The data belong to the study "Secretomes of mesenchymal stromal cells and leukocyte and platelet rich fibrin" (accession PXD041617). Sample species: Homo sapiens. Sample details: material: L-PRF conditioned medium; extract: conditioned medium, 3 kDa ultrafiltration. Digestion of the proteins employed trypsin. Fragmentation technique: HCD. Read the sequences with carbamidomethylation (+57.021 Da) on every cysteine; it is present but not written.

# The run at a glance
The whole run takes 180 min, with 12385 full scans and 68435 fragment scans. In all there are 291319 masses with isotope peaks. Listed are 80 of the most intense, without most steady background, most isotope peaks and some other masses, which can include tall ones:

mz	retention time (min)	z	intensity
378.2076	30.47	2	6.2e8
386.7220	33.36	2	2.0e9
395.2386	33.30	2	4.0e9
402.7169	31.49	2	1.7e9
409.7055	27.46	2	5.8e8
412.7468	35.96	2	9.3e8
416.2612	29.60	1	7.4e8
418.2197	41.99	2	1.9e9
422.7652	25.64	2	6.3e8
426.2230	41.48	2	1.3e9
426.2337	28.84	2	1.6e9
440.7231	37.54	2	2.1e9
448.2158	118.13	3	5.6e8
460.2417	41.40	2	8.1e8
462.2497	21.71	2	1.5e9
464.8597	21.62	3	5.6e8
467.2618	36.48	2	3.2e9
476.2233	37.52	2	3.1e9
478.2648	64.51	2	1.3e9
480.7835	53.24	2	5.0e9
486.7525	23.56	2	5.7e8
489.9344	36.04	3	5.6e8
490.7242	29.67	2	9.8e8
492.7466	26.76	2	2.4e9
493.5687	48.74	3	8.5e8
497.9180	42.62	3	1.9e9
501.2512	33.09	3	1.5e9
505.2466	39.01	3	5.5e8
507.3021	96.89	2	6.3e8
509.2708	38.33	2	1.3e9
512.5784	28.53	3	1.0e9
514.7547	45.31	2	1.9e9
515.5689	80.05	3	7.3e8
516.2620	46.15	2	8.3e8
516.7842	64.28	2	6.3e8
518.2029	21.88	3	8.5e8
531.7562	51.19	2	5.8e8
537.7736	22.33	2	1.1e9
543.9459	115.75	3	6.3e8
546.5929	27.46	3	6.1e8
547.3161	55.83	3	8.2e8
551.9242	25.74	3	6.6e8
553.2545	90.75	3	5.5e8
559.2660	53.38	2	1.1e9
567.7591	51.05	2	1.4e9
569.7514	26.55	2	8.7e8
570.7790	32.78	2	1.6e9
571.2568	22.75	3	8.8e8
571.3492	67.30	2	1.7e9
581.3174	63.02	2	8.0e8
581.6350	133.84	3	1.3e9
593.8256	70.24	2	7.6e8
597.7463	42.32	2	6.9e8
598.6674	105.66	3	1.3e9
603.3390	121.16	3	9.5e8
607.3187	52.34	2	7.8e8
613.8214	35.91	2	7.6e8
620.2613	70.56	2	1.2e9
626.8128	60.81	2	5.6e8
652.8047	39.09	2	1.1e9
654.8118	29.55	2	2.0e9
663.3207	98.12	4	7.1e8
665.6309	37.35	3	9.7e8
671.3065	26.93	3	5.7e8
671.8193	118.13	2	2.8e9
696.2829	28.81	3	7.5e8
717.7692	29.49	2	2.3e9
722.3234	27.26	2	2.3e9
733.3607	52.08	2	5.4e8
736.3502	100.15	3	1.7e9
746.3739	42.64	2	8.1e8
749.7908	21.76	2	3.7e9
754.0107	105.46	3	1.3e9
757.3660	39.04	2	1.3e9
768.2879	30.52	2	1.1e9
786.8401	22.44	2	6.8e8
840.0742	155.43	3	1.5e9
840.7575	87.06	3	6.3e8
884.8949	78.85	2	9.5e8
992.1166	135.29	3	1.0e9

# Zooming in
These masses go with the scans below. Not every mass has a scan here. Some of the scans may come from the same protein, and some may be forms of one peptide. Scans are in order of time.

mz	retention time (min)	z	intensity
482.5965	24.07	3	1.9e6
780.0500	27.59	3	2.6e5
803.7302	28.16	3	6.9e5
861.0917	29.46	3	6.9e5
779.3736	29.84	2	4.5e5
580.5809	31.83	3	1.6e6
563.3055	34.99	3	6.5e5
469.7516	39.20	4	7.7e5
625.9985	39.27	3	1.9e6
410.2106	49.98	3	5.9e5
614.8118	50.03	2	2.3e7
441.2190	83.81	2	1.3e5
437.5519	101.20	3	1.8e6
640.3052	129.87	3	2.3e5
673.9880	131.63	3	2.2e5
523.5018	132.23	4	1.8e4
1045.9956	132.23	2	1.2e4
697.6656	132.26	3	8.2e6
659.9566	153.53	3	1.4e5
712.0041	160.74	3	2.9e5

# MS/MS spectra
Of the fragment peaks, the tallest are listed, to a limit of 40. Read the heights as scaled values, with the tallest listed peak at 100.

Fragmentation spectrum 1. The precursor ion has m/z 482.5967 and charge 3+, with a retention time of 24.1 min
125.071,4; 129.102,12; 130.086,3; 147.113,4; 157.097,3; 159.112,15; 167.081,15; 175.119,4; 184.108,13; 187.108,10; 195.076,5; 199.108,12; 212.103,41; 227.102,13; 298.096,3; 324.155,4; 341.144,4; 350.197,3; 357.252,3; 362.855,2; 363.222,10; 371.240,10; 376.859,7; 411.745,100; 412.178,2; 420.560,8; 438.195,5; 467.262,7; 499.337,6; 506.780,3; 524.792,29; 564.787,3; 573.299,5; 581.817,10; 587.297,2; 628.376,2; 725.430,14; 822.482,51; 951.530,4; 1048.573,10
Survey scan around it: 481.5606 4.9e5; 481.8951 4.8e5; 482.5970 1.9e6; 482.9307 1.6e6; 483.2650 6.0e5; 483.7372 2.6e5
Fragment annotation: 175.12 y1 +R, 371.24 y3 +PV, 499.34 y4 +K, 628.38 y5 +E, 725.43 y6 +P, 363.22 y6++, 822.48 y7 +P, 411.75 y7++, 951.53 y8 +E, 1048.57 y9 +P, 524.79 y9++, 581.82 y10++ +N, 420.56 y11+++ +P, 187.11 b2 +VS, 467.26 y8-H2O++, 573.30 y10-NH3++, 159.11 a2, 184.11 internal PN-CO, 199.11 internal PE-CO, 212.10 internal PN, 227.10 internal PE, 324.16 internal PEP, 341.14 internal NPE, 438.20 internal PNPE
Rank 1: VSPNPEPPEKPVR (0.99)
Protein: Bridging integrator 2 (BIN2, Q9UBW5)

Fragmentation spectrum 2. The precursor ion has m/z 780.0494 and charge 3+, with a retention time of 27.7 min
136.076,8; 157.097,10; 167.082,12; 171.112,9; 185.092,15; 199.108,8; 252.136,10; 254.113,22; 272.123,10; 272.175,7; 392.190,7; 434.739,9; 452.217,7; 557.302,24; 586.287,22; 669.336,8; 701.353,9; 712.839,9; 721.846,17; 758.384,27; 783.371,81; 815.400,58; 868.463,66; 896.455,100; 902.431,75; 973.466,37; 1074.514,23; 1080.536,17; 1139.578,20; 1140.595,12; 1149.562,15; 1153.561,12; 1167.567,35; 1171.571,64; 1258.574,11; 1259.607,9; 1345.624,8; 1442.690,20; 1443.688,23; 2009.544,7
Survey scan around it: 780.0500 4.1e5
Fragment annotation: 272.18 y2 +PR, 557.30 y5 +PTS, 701.35 y7 +GS, 758.38 y8 +G, 815.40 y9 +G, 902.43 y10 +S, 973.47 y11 +A, 1074.51 y12 +T, 1171.57 y13 +P, 586.29 y13++, 1345.62 y15 +SS, 1442.69 y16 +P, 721.85 y16++, 185.09 b2 +SP, 669.34 b7, 783.37 b8 +N, 392.19 b8++, 896.46 b9 +I, 1080.54 b11 +PS, 1167.57 b12 +S, 1153.56 y13-H2O, 712.84 y16-H2O++, 167.08 b2-H2O, 1149.56 b12-H2O, 157.10 a2, 868.46 a9, 1139.58 a12, 171.11 internal PT-CO, 199.11 internal PT, 254.11 internal PSS-H2O, 272.12 internal PSS, 1443.69 y16 isotope
Rank 1: SPRPSSGNIPSSPTASGGGSPTSPR (0.99)
Protein: Bridging integrator 2 (BIN2, Q9UBW5)

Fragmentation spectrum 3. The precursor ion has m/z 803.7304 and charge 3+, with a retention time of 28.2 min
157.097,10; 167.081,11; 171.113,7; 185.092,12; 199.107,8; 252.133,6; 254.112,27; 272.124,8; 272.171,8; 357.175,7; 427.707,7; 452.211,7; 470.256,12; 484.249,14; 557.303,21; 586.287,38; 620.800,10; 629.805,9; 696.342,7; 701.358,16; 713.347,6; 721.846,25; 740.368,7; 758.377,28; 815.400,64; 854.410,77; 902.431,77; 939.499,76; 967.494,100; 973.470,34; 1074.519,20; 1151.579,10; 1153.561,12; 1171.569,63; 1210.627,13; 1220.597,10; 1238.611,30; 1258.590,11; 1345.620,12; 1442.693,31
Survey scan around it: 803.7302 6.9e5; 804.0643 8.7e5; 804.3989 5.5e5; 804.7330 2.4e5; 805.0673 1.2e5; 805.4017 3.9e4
Against scan 2, the neutral mass is about 71.04 Da heavier. The peaks in common include that scan's y9, y10, y11, y12, y13, y13++, y16 and y16++. Moved by the same mass, divided by the ion's charge: that scan's b7 to 740.37 (b8 here), b8 to 854.41 (b9 here), b8++ to 427.71 (b9++ here), b9 to 967.49 (b10 here), b11 to 1151.58 (b12 here).
Fragment annotation: 272.17 y2 +PR, 557.30 y5 +PTS, 701.36 y7 +GS, 758.38 y8 +G, 815.40 y9 +G, 902.43 y10 +S, 973.47 y11 +A, 1074.52 y12 +T, 1171.57 y13 +P, 586.29 y13++, 1258.59 y14 +S, 629.81 y14++, 1442.69 y16 +PS, 721.85 y16++, 740.37 b8, 854.41 b9 +N, 427.71 b9++, 967.49 b10 +I, 484.25 b10++, 1151.58 b12 +PS, 1238.61 b13 +S, 1153.56 y13-H2O, 620.80 y14-H2O++, 1220.60 b13-H2O, 939.50 a10, 157.10 internal SP-CO, 167.08 internal SP-H2O, 171.11 internal PT-CO, 185.09 internal SP, 199.11 internal PT, 254.11 internal PSS-H2O, 272.12 internal PSS, 357.18 internal SPTA
Rank 1: ASPRPSSGNIPSSPTASGGGSPTSPR (0.99)
Protein: Bridging integrator 2 (BIN2, Q9UBW5)

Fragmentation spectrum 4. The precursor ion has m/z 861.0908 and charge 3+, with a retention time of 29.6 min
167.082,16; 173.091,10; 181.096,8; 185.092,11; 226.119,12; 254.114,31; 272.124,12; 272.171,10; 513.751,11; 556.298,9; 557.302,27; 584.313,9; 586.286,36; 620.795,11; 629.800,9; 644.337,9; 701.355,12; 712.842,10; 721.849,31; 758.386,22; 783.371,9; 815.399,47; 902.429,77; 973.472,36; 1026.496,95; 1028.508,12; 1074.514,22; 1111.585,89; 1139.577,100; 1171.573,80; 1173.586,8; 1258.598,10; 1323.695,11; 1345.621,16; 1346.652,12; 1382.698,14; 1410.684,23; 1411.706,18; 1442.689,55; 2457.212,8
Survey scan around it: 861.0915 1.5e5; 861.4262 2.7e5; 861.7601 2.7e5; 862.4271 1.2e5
Against scan 3, this peptide measures about 172.08 Da heavier. The peaks in common include that scan's y11, y12, y13, y13++, y14, y14++, y16 and y16++. Moved by the same mass, divided by the ion's charge: that scan's b9 to 1026.50 (b11 here), b9++ to 513.75 (b11++ here), b10 to 1139.58 (b12 here), b13 to 1410.68 (b15 here).
Fragment annotation: 272.17 y2 +PR, 557.30 y5 +PTS, 644.34 y6 +S, 701.36 y7 +G, 815.40 y9 +GG, 902.43 y10 +S, 973.47 y11 +A, 1074.51 y12 +T, 1171.57 y13 +P, 586.29 y13++, 1258.60 y14 +S, 629.80 y14++, 1345.62 y15 +S, 1442.69 y16 +P, 721.85 y16++, 173.09 b2 +AT, 584.31 b6, 1026.50 b11, 513.75 b11++, 1139.58 b12 +I, 1410.68 b15 +PSS, 620.80 y14-H2O++, 712.84 y16-H2O++, 226.12 b3-H2O, 1111.59 a12, 1382.70 a15, 167.08 internal SP-H2O, 185.09 internal SP, 254.11 internal PSS-H2O, 272.12 internal PSS
Rank 1: ATASPRPSSGNIPSSPTASGGGSPTSPR (0.99)
Protein: Bridging integrator 2 (BIN2, Q9UBW5)

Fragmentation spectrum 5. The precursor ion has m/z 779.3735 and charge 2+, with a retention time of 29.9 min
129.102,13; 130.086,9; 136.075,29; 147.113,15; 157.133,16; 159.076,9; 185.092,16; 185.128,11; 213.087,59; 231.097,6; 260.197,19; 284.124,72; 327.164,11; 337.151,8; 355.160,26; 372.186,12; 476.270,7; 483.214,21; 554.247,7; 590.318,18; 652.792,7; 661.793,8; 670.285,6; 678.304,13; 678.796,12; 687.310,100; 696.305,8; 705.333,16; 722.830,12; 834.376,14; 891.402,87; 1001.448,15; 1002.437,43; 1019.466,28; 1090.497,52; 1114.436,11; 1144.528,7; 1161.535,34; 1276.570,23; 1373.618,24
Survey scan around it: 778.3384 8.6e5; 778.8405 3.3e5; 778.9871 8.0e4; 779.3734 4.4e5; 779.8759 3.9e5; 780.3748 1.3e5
Fragment annotation: 147.11 y1 +K, 260.20 y2 +I, 476.27 y4 +SE, 590.32 y5 +N, 705.33 y6 +D, 834.38 y7 +E, 891.40 y8 +G, 1019.47 y9 +Q, 1090.50 y10 +A, 1161.54 y11 +A, 1276.57 y12 +D, 1373.62 y13 +P, 687.31 y13++, 722.83 y14++ +A, 185.13 b2 +LA, 129.10 y1-H2O, 130.09 y1-NH3, 1001.45 y9-H2O, 1002.44 y9-NH3, 678.30 y13-H2O++, 678.80 y13-NH3++, 157.13 a2, 185.09 internal PD-CO, 213.09 internal PD, 284.12 internal APD, 355.16 internal APDA
Rank 1: LAPDAAQGEDNSEIK (0.99)
Protein: Bridging integrator 2 (BIN2, Q9UBW5)

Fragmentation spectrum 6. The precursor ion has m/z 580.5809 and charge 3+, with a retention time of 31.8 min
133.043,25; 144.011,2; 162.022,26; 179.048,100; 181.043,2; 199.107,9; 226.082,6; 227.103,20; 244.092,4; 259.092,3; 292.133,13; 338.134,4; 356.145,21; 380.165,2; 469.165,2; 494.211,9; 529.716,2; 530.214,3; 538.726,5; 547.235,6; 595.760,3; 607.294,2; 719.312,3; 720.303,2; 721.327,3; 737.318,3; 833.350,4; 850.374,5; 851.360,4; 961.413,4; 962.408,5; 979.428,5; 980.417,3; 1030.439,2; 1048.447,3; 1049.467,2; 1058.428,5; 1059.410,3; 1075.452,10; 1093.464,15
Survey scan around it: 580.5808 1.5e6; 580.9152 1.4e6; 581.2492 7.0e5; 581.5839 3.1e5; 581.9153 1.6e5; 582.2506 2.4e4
Fragment annotation: 179.05 y1 +C, 292.13 y2 +L, 244.09 b2 +EN, 737.32 b6, 851.36 b7 +N, 979.43 b8 +Q, 1093.46 b9 +N, 547.24 b9++, 595.76 b10++ +P, 226.08 b2-H2O, 469.17 b4-H2O, 719.31 b6-H2O, 720.30 b6-NH3, 833.35 b7-H2O, 961.41 b8-H2O, 962.41 b8-NH3, 1075.45 b9-H2O, 538.73 b9-NH3++, 199.11 internal PE-CO, 227.10 internal PE, 259.09 internal EE, 338.13 internal PEE-H2O, 356.15 internal PEE, 380.17 internal HNQ, 494.21 internal HNQN, 133.04 imm(C(cam))
Rank 1: ENENIHNQNPEELC (0.99)
Protein: Bridging integrator 2 (BIN2, Q9UBW5)

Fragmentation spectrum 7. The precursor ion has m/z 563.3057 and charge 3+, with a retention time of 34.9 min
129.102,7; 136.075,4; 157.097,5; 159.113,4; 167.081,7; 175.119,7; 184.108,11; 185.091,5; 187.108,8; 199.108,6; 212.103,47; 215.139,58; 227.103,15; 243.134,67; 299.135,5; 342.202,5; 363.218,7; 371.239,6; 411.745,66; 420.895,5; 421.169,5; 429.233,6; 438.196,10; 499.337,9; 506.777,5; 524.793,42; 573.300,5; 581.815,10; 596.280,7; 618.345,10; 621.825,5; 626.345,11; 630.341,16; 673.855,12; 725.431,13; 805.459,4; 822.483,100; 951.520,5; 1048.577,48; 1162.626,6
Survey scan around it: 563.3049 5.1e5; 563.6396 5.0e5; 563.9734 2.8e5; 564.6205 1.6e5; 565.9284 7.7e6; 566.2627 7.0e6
Relative to scan 1, this peptide measures about 242.13 Da heavier. Recurring here: that scan's y6, y6++, y7, y7++, y8, y9, y9++ and y10++. Shifted by that mass: that scan's b2 to 429.23 (b4 here).
Fragment annotation: 175.12 y1 +R, 371.24 y3 +PV, 499.34 y4 +K, 725.43 y6 +PE, 363.22 y6++, 822.48 y7 +P, 411.75 y7++, 951.52 y8 +E, 1048.58 y9 +P, 524.79 y9++, 1162.63 y10 +N, 581.82 y10++, 630.34 y11++ +P, 673.86 y12++ +S, 243.13 b2 +LE, 342.20 b3 +V, 429.23 b4 +S, 805.46 y7-NH3, 573.30 y10-NH3++, 621.83 y11-NH3++, 215.14 a2, 157.10 internal SP-CO, 159.11 internal VS-CO, 167.08 internal SP-H2O, 184.11 internal PN-CO, 185.09 internal SP, 187.11 internal VS, 199.11 internal PE-CO, 212.10 internal PN, 227.10 internal PE, 299.14 internal SPN, 438.20 internal PNPE
Rank 1: LEVSPNPEPPEKPVR (0.99)
Protein: Bridging integrator 2 (BIN2, Q9UBW5)

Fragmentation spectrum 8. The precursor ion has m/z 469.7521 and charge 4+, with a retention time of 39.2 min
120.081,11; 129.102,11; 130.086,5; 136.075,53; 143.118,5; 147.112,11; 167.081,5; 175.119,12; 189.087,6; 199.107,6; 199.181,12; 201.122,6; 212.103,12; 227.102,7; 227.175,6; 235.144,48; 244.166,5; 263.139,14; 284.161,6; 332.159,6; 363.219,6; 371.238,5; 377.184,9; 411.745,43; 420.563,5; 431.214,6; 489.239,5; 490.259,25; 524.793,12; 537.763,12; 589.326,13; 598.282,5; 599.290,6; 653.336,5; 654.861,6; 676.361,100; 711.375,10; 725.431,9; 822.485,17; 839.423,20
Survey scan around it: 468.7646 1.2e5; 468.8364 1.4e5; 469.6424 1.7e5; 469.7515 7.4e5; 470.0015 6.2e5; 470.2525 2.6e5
Relative to scan 7, this peptide measures about 188.08 Da heavier. Shared peaks include scan 7's y1, y3, y6, y6++, y7, y7++ and y9++. Shifted by that mass: that scan's b2 to 431.21 (b4 here).
Fragment annotation: 175.12 y1 +R, 371.24 y3 +PV, 725.43 y6 +PEK, 363.22 y6++, 822.49 y7 +P, 411.75 y7++, 524.79 y9++ +PE, 420.56 y11+++ +PN, 189.09 b2 +TS, 431.21 b4 +LE, 284.16 b3-H2O
Rank 1: TSLEVSPNPEPPEKPVR (0.99)
Protein: Bridging integrator 2 (BIN2, Q9UBW5)

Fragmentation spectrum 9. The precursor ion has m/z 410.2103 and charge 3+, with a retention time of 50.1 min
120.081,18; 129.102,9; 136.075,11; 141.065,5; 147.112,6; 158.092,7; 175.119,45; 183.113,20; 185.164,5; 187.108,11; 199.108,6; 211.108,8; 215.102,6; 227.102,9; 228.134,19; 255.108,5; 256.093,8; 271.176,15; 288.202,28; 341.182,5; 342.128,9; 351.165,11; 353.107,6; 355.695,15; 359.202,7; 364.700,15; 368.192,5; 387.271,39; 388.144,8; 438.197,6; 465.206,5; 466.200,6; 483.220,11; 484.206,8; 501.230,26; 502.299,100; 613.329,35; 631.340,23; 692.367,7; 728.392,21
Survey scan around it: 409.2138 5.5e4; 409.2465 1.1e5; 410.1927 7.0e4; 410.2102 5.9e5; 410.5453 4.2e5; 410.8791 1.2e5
Fragment annotation: 175.12 y1 +R, 288.20 y2 +I, 387.27 y3 +V, 502.30 y4 +D, 631.34 y5 +E, 728.39 y6 +P, 364.70 y6++, 228.13 b2 +LN, 501.23 b5 +GTD, 158.09 y1-NH3, 271.18 y2-NH3, 613.33 y5-H2O, 355.70 y6-H2O++, 211.11 b2-NH3, 368.19 b4-H2O, 483.22 b5-H2O, 484.21 b5-NH3, 187.11 internal DV-CO, 199.11 internal PE-CO, 215.10 internal DV, 227.10 internal PE, 342.13 internal DPE, 388.14 internal NGTD
Rank 1: LNGTDPEDVIR (0.99)
Protein: Myosin regulatory light chain 12A (MYL12A, P19105) (or a close relative)

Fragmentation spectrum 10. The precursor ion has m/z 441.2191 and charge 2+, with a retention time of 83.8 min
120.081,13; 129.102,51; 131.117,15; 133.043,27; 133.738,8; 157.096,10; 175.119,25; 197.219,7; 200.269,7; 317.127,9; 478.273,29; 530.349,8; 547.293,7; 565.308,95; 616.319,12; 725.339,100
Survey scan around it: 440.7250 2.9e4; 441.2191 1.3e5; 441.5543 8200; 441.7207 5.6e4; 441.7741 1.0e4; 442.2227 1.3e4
Fragment annotation: 175.12 y1 +R, 565.31 y5, 725.34 y6 +C, 157.10 b2 +VG, 317.13 b3 +C, 547.29 y5-H2O, 129.10 a2, 120.08 imm(F), 133.04 imm(C(cam))
Rank 1: VGCFGVSR (0.60); else anything else (0.40)
Protein: Putative uncharacterized protein encoded by LINC00612 (LINC00612, Q8N6U2), if the peptide is right

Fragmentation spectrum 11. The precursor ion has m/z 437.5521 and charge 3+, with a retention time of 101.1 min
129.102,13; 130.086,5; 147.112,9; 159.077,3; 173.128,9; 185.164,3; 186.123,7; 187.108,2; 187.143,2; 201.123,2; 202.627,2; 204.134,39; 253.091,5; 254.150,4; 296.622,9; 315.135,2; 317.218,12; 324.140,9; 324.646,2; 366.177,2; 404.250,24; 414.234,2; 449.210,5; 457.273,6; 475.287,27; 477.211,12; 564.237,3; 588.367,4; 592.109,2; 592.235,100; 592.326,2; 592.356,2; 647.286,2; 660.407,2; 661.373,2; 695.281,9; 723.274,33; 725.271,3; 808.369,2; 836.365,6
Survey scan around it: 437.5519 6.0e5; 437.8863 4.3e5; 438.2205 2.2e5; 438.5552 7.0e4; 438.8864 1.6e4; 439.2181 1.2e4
Fragment annotation: 147.11 y1 +K, 204.13 y2 +G, 317.22 y3 +L, 404.25 y4 +S, 202.63 y4++, 475.29 y5 +A, 588.37 y6 +L, 477.21 b4, 592.24 b5 +D, 296.62 b5++, 723.27 b6 +M, 836.37 b7 +L, 129.10 y1-H2O, 130.09 y1-NH3, 186.12 y2-H2O, 187.11 y2-NH3, 457.27 y5-H2O, 564.24 a5, 695.28 a6, 808.37 a7, 159.08 internal AS, 173.13 internal SL-CO, 201.12 internal SL, 253.09 internal HD, 366.18 internal DLH
Rank 1: (pyro)-EDLHDMLASLGK (0.75); else anything else (0.25)
Protein: Myosin regulatory light chain 12A (MYL12A, P19105) (or a close relative), if the peptide is right

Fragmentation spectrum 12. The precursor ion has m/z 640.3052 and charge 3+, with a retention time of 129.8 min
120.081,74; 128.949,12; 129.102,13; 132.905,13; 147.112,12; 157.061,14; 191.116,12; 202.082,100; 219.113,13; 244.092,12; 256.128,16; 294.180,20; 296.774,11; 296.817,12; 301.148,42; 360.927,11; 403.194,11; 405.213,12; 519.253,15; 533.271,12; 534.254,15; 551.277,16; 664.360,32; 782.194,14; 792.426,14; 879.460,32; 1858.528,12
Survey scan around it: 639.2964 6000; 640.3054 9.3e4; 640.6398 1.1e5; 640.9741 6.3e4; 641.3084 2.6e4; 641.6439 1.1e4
Fragment annotation: 147.11 y1 +K, 294.18 y2 +F, 551.28 y4 +QE, 664.36 y5 +I, 792.43 y6 +Q, 879.46 y7 +S, 202.08 b2 +SN, 301.15 b3 +V, 519.25 b5 +FA, 129.10 y1-H2O, 405.21 y3-H2O, 533.27 y4-H2O, 534.25 y4-NH3, 191.12 internal FA-CO, 219.11 internal FA, 244.09 internal DQ, 120.08 imm(F)
Rank 1: SNVFAMFDQSQIQEFK (0.99)
Protein: Myosin regulatory light chain 12A (MYL12A, P19105) (or a close relative)

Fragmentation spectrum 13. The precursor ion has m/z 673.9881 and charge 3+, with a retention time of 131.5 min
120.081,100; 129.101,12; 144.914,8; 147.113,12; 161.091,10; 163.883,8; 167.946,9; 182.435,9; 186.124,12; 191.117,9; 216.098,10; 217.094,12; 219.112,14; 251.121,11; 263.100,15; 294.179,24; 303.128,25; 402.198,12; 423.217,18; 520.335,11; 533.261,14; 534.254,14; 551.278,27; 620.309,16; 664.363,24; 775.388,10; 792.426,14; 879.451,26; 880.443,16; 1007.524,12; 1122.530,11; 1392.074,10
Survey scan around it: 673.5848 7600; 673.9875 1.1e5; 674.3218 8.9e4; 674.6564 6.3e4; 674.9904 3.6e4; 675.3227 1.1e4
Relative to scan 12, the neutral mass is about 101.05 Da heavier. Recurring here: scan 12's y1, y2, y4, y5, y6 and y7. Moved by the same mass: scan 12's b2 to 303.13 (b3 here), b3 to 402.20 (b4 here), b5 to 620.31 (b6 here).
Fragment annotation: 147.11 y1 +K, 294.18 y2 +F, 423.22 y3 +E, 551.28 y4 +Q, 664.36 y5 +I, 792.43 y6 +Q, 879.45 y7 +S, 1007.52 y8 +Q, 1122.53 y9 +D, 303.13 b3 +TSN, 402.20 b4 +V, 620.31 b6 +FA, 129.10 y1-H2O, 533.26 y4-H2O, 534.25 y4-NH3, 775.39 y6-NH3, 161.09 a2, 191.12 internal FA-CO, 216.10 internal QS, 219.11 internal FA, 263.10 internal FD, 120.08 imm(F)
Rank 1: TSNVFAMFDQSQIQEFK (0.99)
Protein: Myosin regulatory light chain 12A (MYL12A, P19105) (or a close relative)

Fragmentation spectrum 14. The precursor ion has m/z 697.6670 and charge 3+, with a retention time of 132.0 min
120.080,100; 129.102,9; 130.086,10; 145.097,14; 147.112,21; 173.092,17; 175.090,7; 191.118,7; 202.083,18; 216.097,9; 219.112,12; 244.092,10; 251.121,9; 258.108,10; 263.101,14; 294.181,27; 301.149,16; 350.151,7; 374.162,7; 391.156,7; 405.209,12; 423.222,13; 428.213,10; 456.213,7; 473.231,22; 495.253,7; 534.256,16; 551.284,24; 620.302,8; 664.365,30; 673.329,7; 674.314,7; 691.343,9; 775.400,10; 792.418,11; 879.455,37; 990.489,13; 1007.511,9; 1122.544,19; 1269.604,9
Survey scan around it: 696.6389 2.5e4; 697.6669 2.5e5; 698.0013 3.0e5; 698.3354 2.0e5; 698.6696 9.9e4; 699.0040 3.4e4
Compared with scan 13, this peptide measures about 71.04 Da heavier. Recurring here: that scan's y2, y3, y4, y5, y6, y7, y8 and y9. Shifted by that mass: that scan's b3 to 374.16 (b4 here), b4 to 473.23 (b5 here), b6 to 691.34 (b7 here).
Fragment annotation: 147.11 y1 +K, 294.18 y2 +F, 423.22 y3 +E, 551.28 y4 +Q, 664.37 y5 +I, 792.42 y6 +Q, 879.46 y7 +S, 1007.51 y8 +Q, 1122.54 y9 +D, 1269.60 y10 +F, 173.09 b2 +AT, 374.16 b4 +SN, 473.23 b5 +V, 620.30 b6 +F, 691.34 b7 +A, 129.10 y1-H2O, 130.09 y1-NH3, 405.21 y3-H2O, 534.26 y4-NH3, 775.40 y6-NH3, 990.49 y8-NH3, 495.25 y8-H2O++, 456.21 b5-NH3, 673.33 b7-H2O, 674.31 b7-NH3, 145.10 a2, 191.12 internal FA-CO, 202.08 internal SN, 216.10 internal QS, 219.11 internal FA, 244.09 internal DQ, 258.11 internal QE, 263.10 internal FD, 301.15 internal SNV, 350.15 internal FAM, 120.08 imm(F)
Rank 1: ATSNVFAMFDQSQIQEFK (0.99)
Protein: Myosin regulatory light chain 12A (MYL12A, P19105) (or a close relative)

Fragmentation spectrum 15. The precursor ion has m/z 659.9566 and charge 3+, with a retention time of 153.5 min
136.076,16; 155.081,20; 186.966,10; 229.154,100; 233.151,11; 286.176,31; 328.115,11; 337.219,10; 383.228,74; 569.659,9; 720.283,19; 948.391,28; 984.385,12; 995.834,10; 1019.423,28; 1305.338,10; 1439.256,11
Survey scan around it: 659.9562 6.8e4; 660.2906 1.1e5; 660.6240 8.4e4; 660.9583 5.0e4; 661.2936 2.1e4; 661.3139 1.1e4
Fragment annotation: 229.15 y2 +PI, 286.18 y3 +G, 383.23 y4 +P, 720.28 b6, 948.39 b8 +LD, 1019.42 b9 +A, 155.08 internal PG, 136.08 imm(Y)
Rank 1: NPTDEYLDAMMNEAPGPI (0.90)
Protein: Myosin regulatory light chain 12A (MYL12A, P19105)

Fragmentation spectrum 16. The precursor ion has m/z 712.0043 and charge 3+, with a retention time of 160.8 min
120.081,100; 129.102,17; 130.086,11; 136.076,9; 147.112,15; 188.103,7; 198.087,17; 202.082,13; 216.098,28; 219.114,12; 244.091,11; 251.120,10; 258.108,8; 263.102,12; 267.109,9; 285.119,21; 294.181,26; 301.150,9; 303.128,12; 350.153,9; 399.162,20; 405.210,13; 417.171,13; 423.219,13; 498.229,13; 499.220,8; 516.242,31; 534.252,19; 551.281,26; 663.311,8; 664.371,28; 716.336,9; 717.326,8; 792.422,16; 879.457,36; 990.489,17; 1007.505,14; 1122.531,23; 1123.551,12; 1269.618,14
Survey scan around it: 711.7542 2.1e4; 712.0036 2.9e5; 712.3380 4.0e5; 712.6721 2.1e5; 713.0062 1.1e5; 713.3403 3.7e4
Compared with scan 14, the neutral mass is about 43.01 Da heavier. Shared peaks include scan 14's y3, y4, y5, y6, y7, y8, y9 and y10. Shifted by that mass: that scan's b2 to 216.10, b4 to 417.17, b5 to 516.24, b6 to 663.31.
Fragment annotation: 147.11 y1 +K, 294.18 y2 +F, 423.22 y3 +E, 551.28 y4 +Q, 664.37 y5 +I, 792.42 y6 +Q, 879.46 y7 +S, 1007.51 y8 +Q, 1122.53 y9 +D, 1269.62 y10 +F, 216.10 b2 +(carb)-AT, 303.13 b3 +S, 417.17 b4 +N, 516.24 b5 +V, 663.31 b6 +F, 129.10 y1-H2O, 130.09 y1-NH3, 405.21 y3-H2O, 534.25 y4-NH3, 990.49 y8-NH3, 198.09 b2-H2O, 285.12 b3-H2O, 399.16 b4-H2O, 498.23 b5-H2O, 499.22 b5-NH3, 716.34 b7-H2O, 717.33 b7-NH3, 188.10 a2, 202.08 internal SN, 219.11 internal FA, 244.09 internal DQ, 258.11 internal QE, 263.10 internal FD, 301.15 internal SNV, 350.15 internal FAM, 120.08 imm(F)
Rank 1: (carb)-ATSNVFAMFDQSQIQEFK (0.85); else anything else (0.15)
Protein: Myosin regulatory light chain 12A (MYL12A, P19105) (or a close relative)

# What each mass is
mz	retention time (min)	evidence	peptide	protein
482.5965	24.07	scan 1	VSPNPEPPEKPVR	BIN2
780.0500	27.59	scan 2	SPRPSSGNIPSSPTASGGGSPTSPR	BIN2
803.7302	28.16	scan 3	ASPRPSSGNIPSSPTASGGGSPTSPR	BIN2
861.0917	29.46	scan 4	ATASPRPSSGNIPSSPTASGGGSPTSPR	BIN2
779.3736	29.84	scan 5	LAPDAAQGEDNSEIK	BIN2
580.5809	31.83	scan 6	ENENIHNQNPEELC	BIN2
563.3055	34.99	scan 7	LEVSPNPEPPEKPVR	BIN2
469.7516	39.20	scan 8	TSLEVSPNPEPPEKPVR	BIN2
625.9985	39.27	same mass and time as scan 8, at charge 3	TSLEVSPNPEPPEKPVR	BIN2
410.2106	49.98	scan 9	LNGTDPEDVIR	MYL12A (or a close relative)
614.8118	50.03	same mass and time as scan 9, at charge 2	LNGTDPEDVIR	MYL12A (or a close relative)
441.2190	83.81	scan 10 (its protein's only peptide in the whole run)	VGCFGVSR (uncertain)	LINC00612, if the peptide is right (rests on one peptide)
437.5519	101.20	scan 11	(pyro)-EDLHDMLASLGK (uncertain)	MYL12A (or a close relative), if the peptide is right
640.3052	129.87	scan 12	SNVFAMFDQSQIQEFK	MYL12A (or a close relative)
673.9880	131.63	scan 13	TSNVFAMFDQSQIQEFK	MYL12A (or a close relative)
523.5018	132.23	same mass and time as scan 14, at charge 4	ATSNVFAMFDQSQIQEFK	MYL12A (or a close relative)
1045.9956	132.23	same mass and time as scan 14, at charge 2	ATSNVFAMFDQSQIQEFK	MYL12A (or a close relative)
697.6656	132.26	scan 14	ATSNVFAMFDQSQIQEFK	MYL12A (or a close relative)
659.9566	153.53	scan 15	NPTDEYLDAMMNEAPGPI	MYL12A
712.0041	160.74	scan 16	(carb)-ATSNVFAMFDQSQIQEFK	MYL12A (or a close relative)

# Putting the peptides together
- Scans 1, 2, 3, 4, 5, 6, 7 and 8: 8 peptides of Bridging integrator 2 (BIN2, Q9UBW5). These scans cover residues 299-313, 422-449, 461-477 and 483-496 of its 565 residues.
- Scans 9, 12, 13, 14, 15 and 16: 5 peptides of Myosin regulatory light chain 12A (MYL12A, P19105). These scans cover residues 17-34, 63-80 and 93-103 of its 171 residues. 4 of the peptides could also come from a close relative. Scan 11 may belong here too.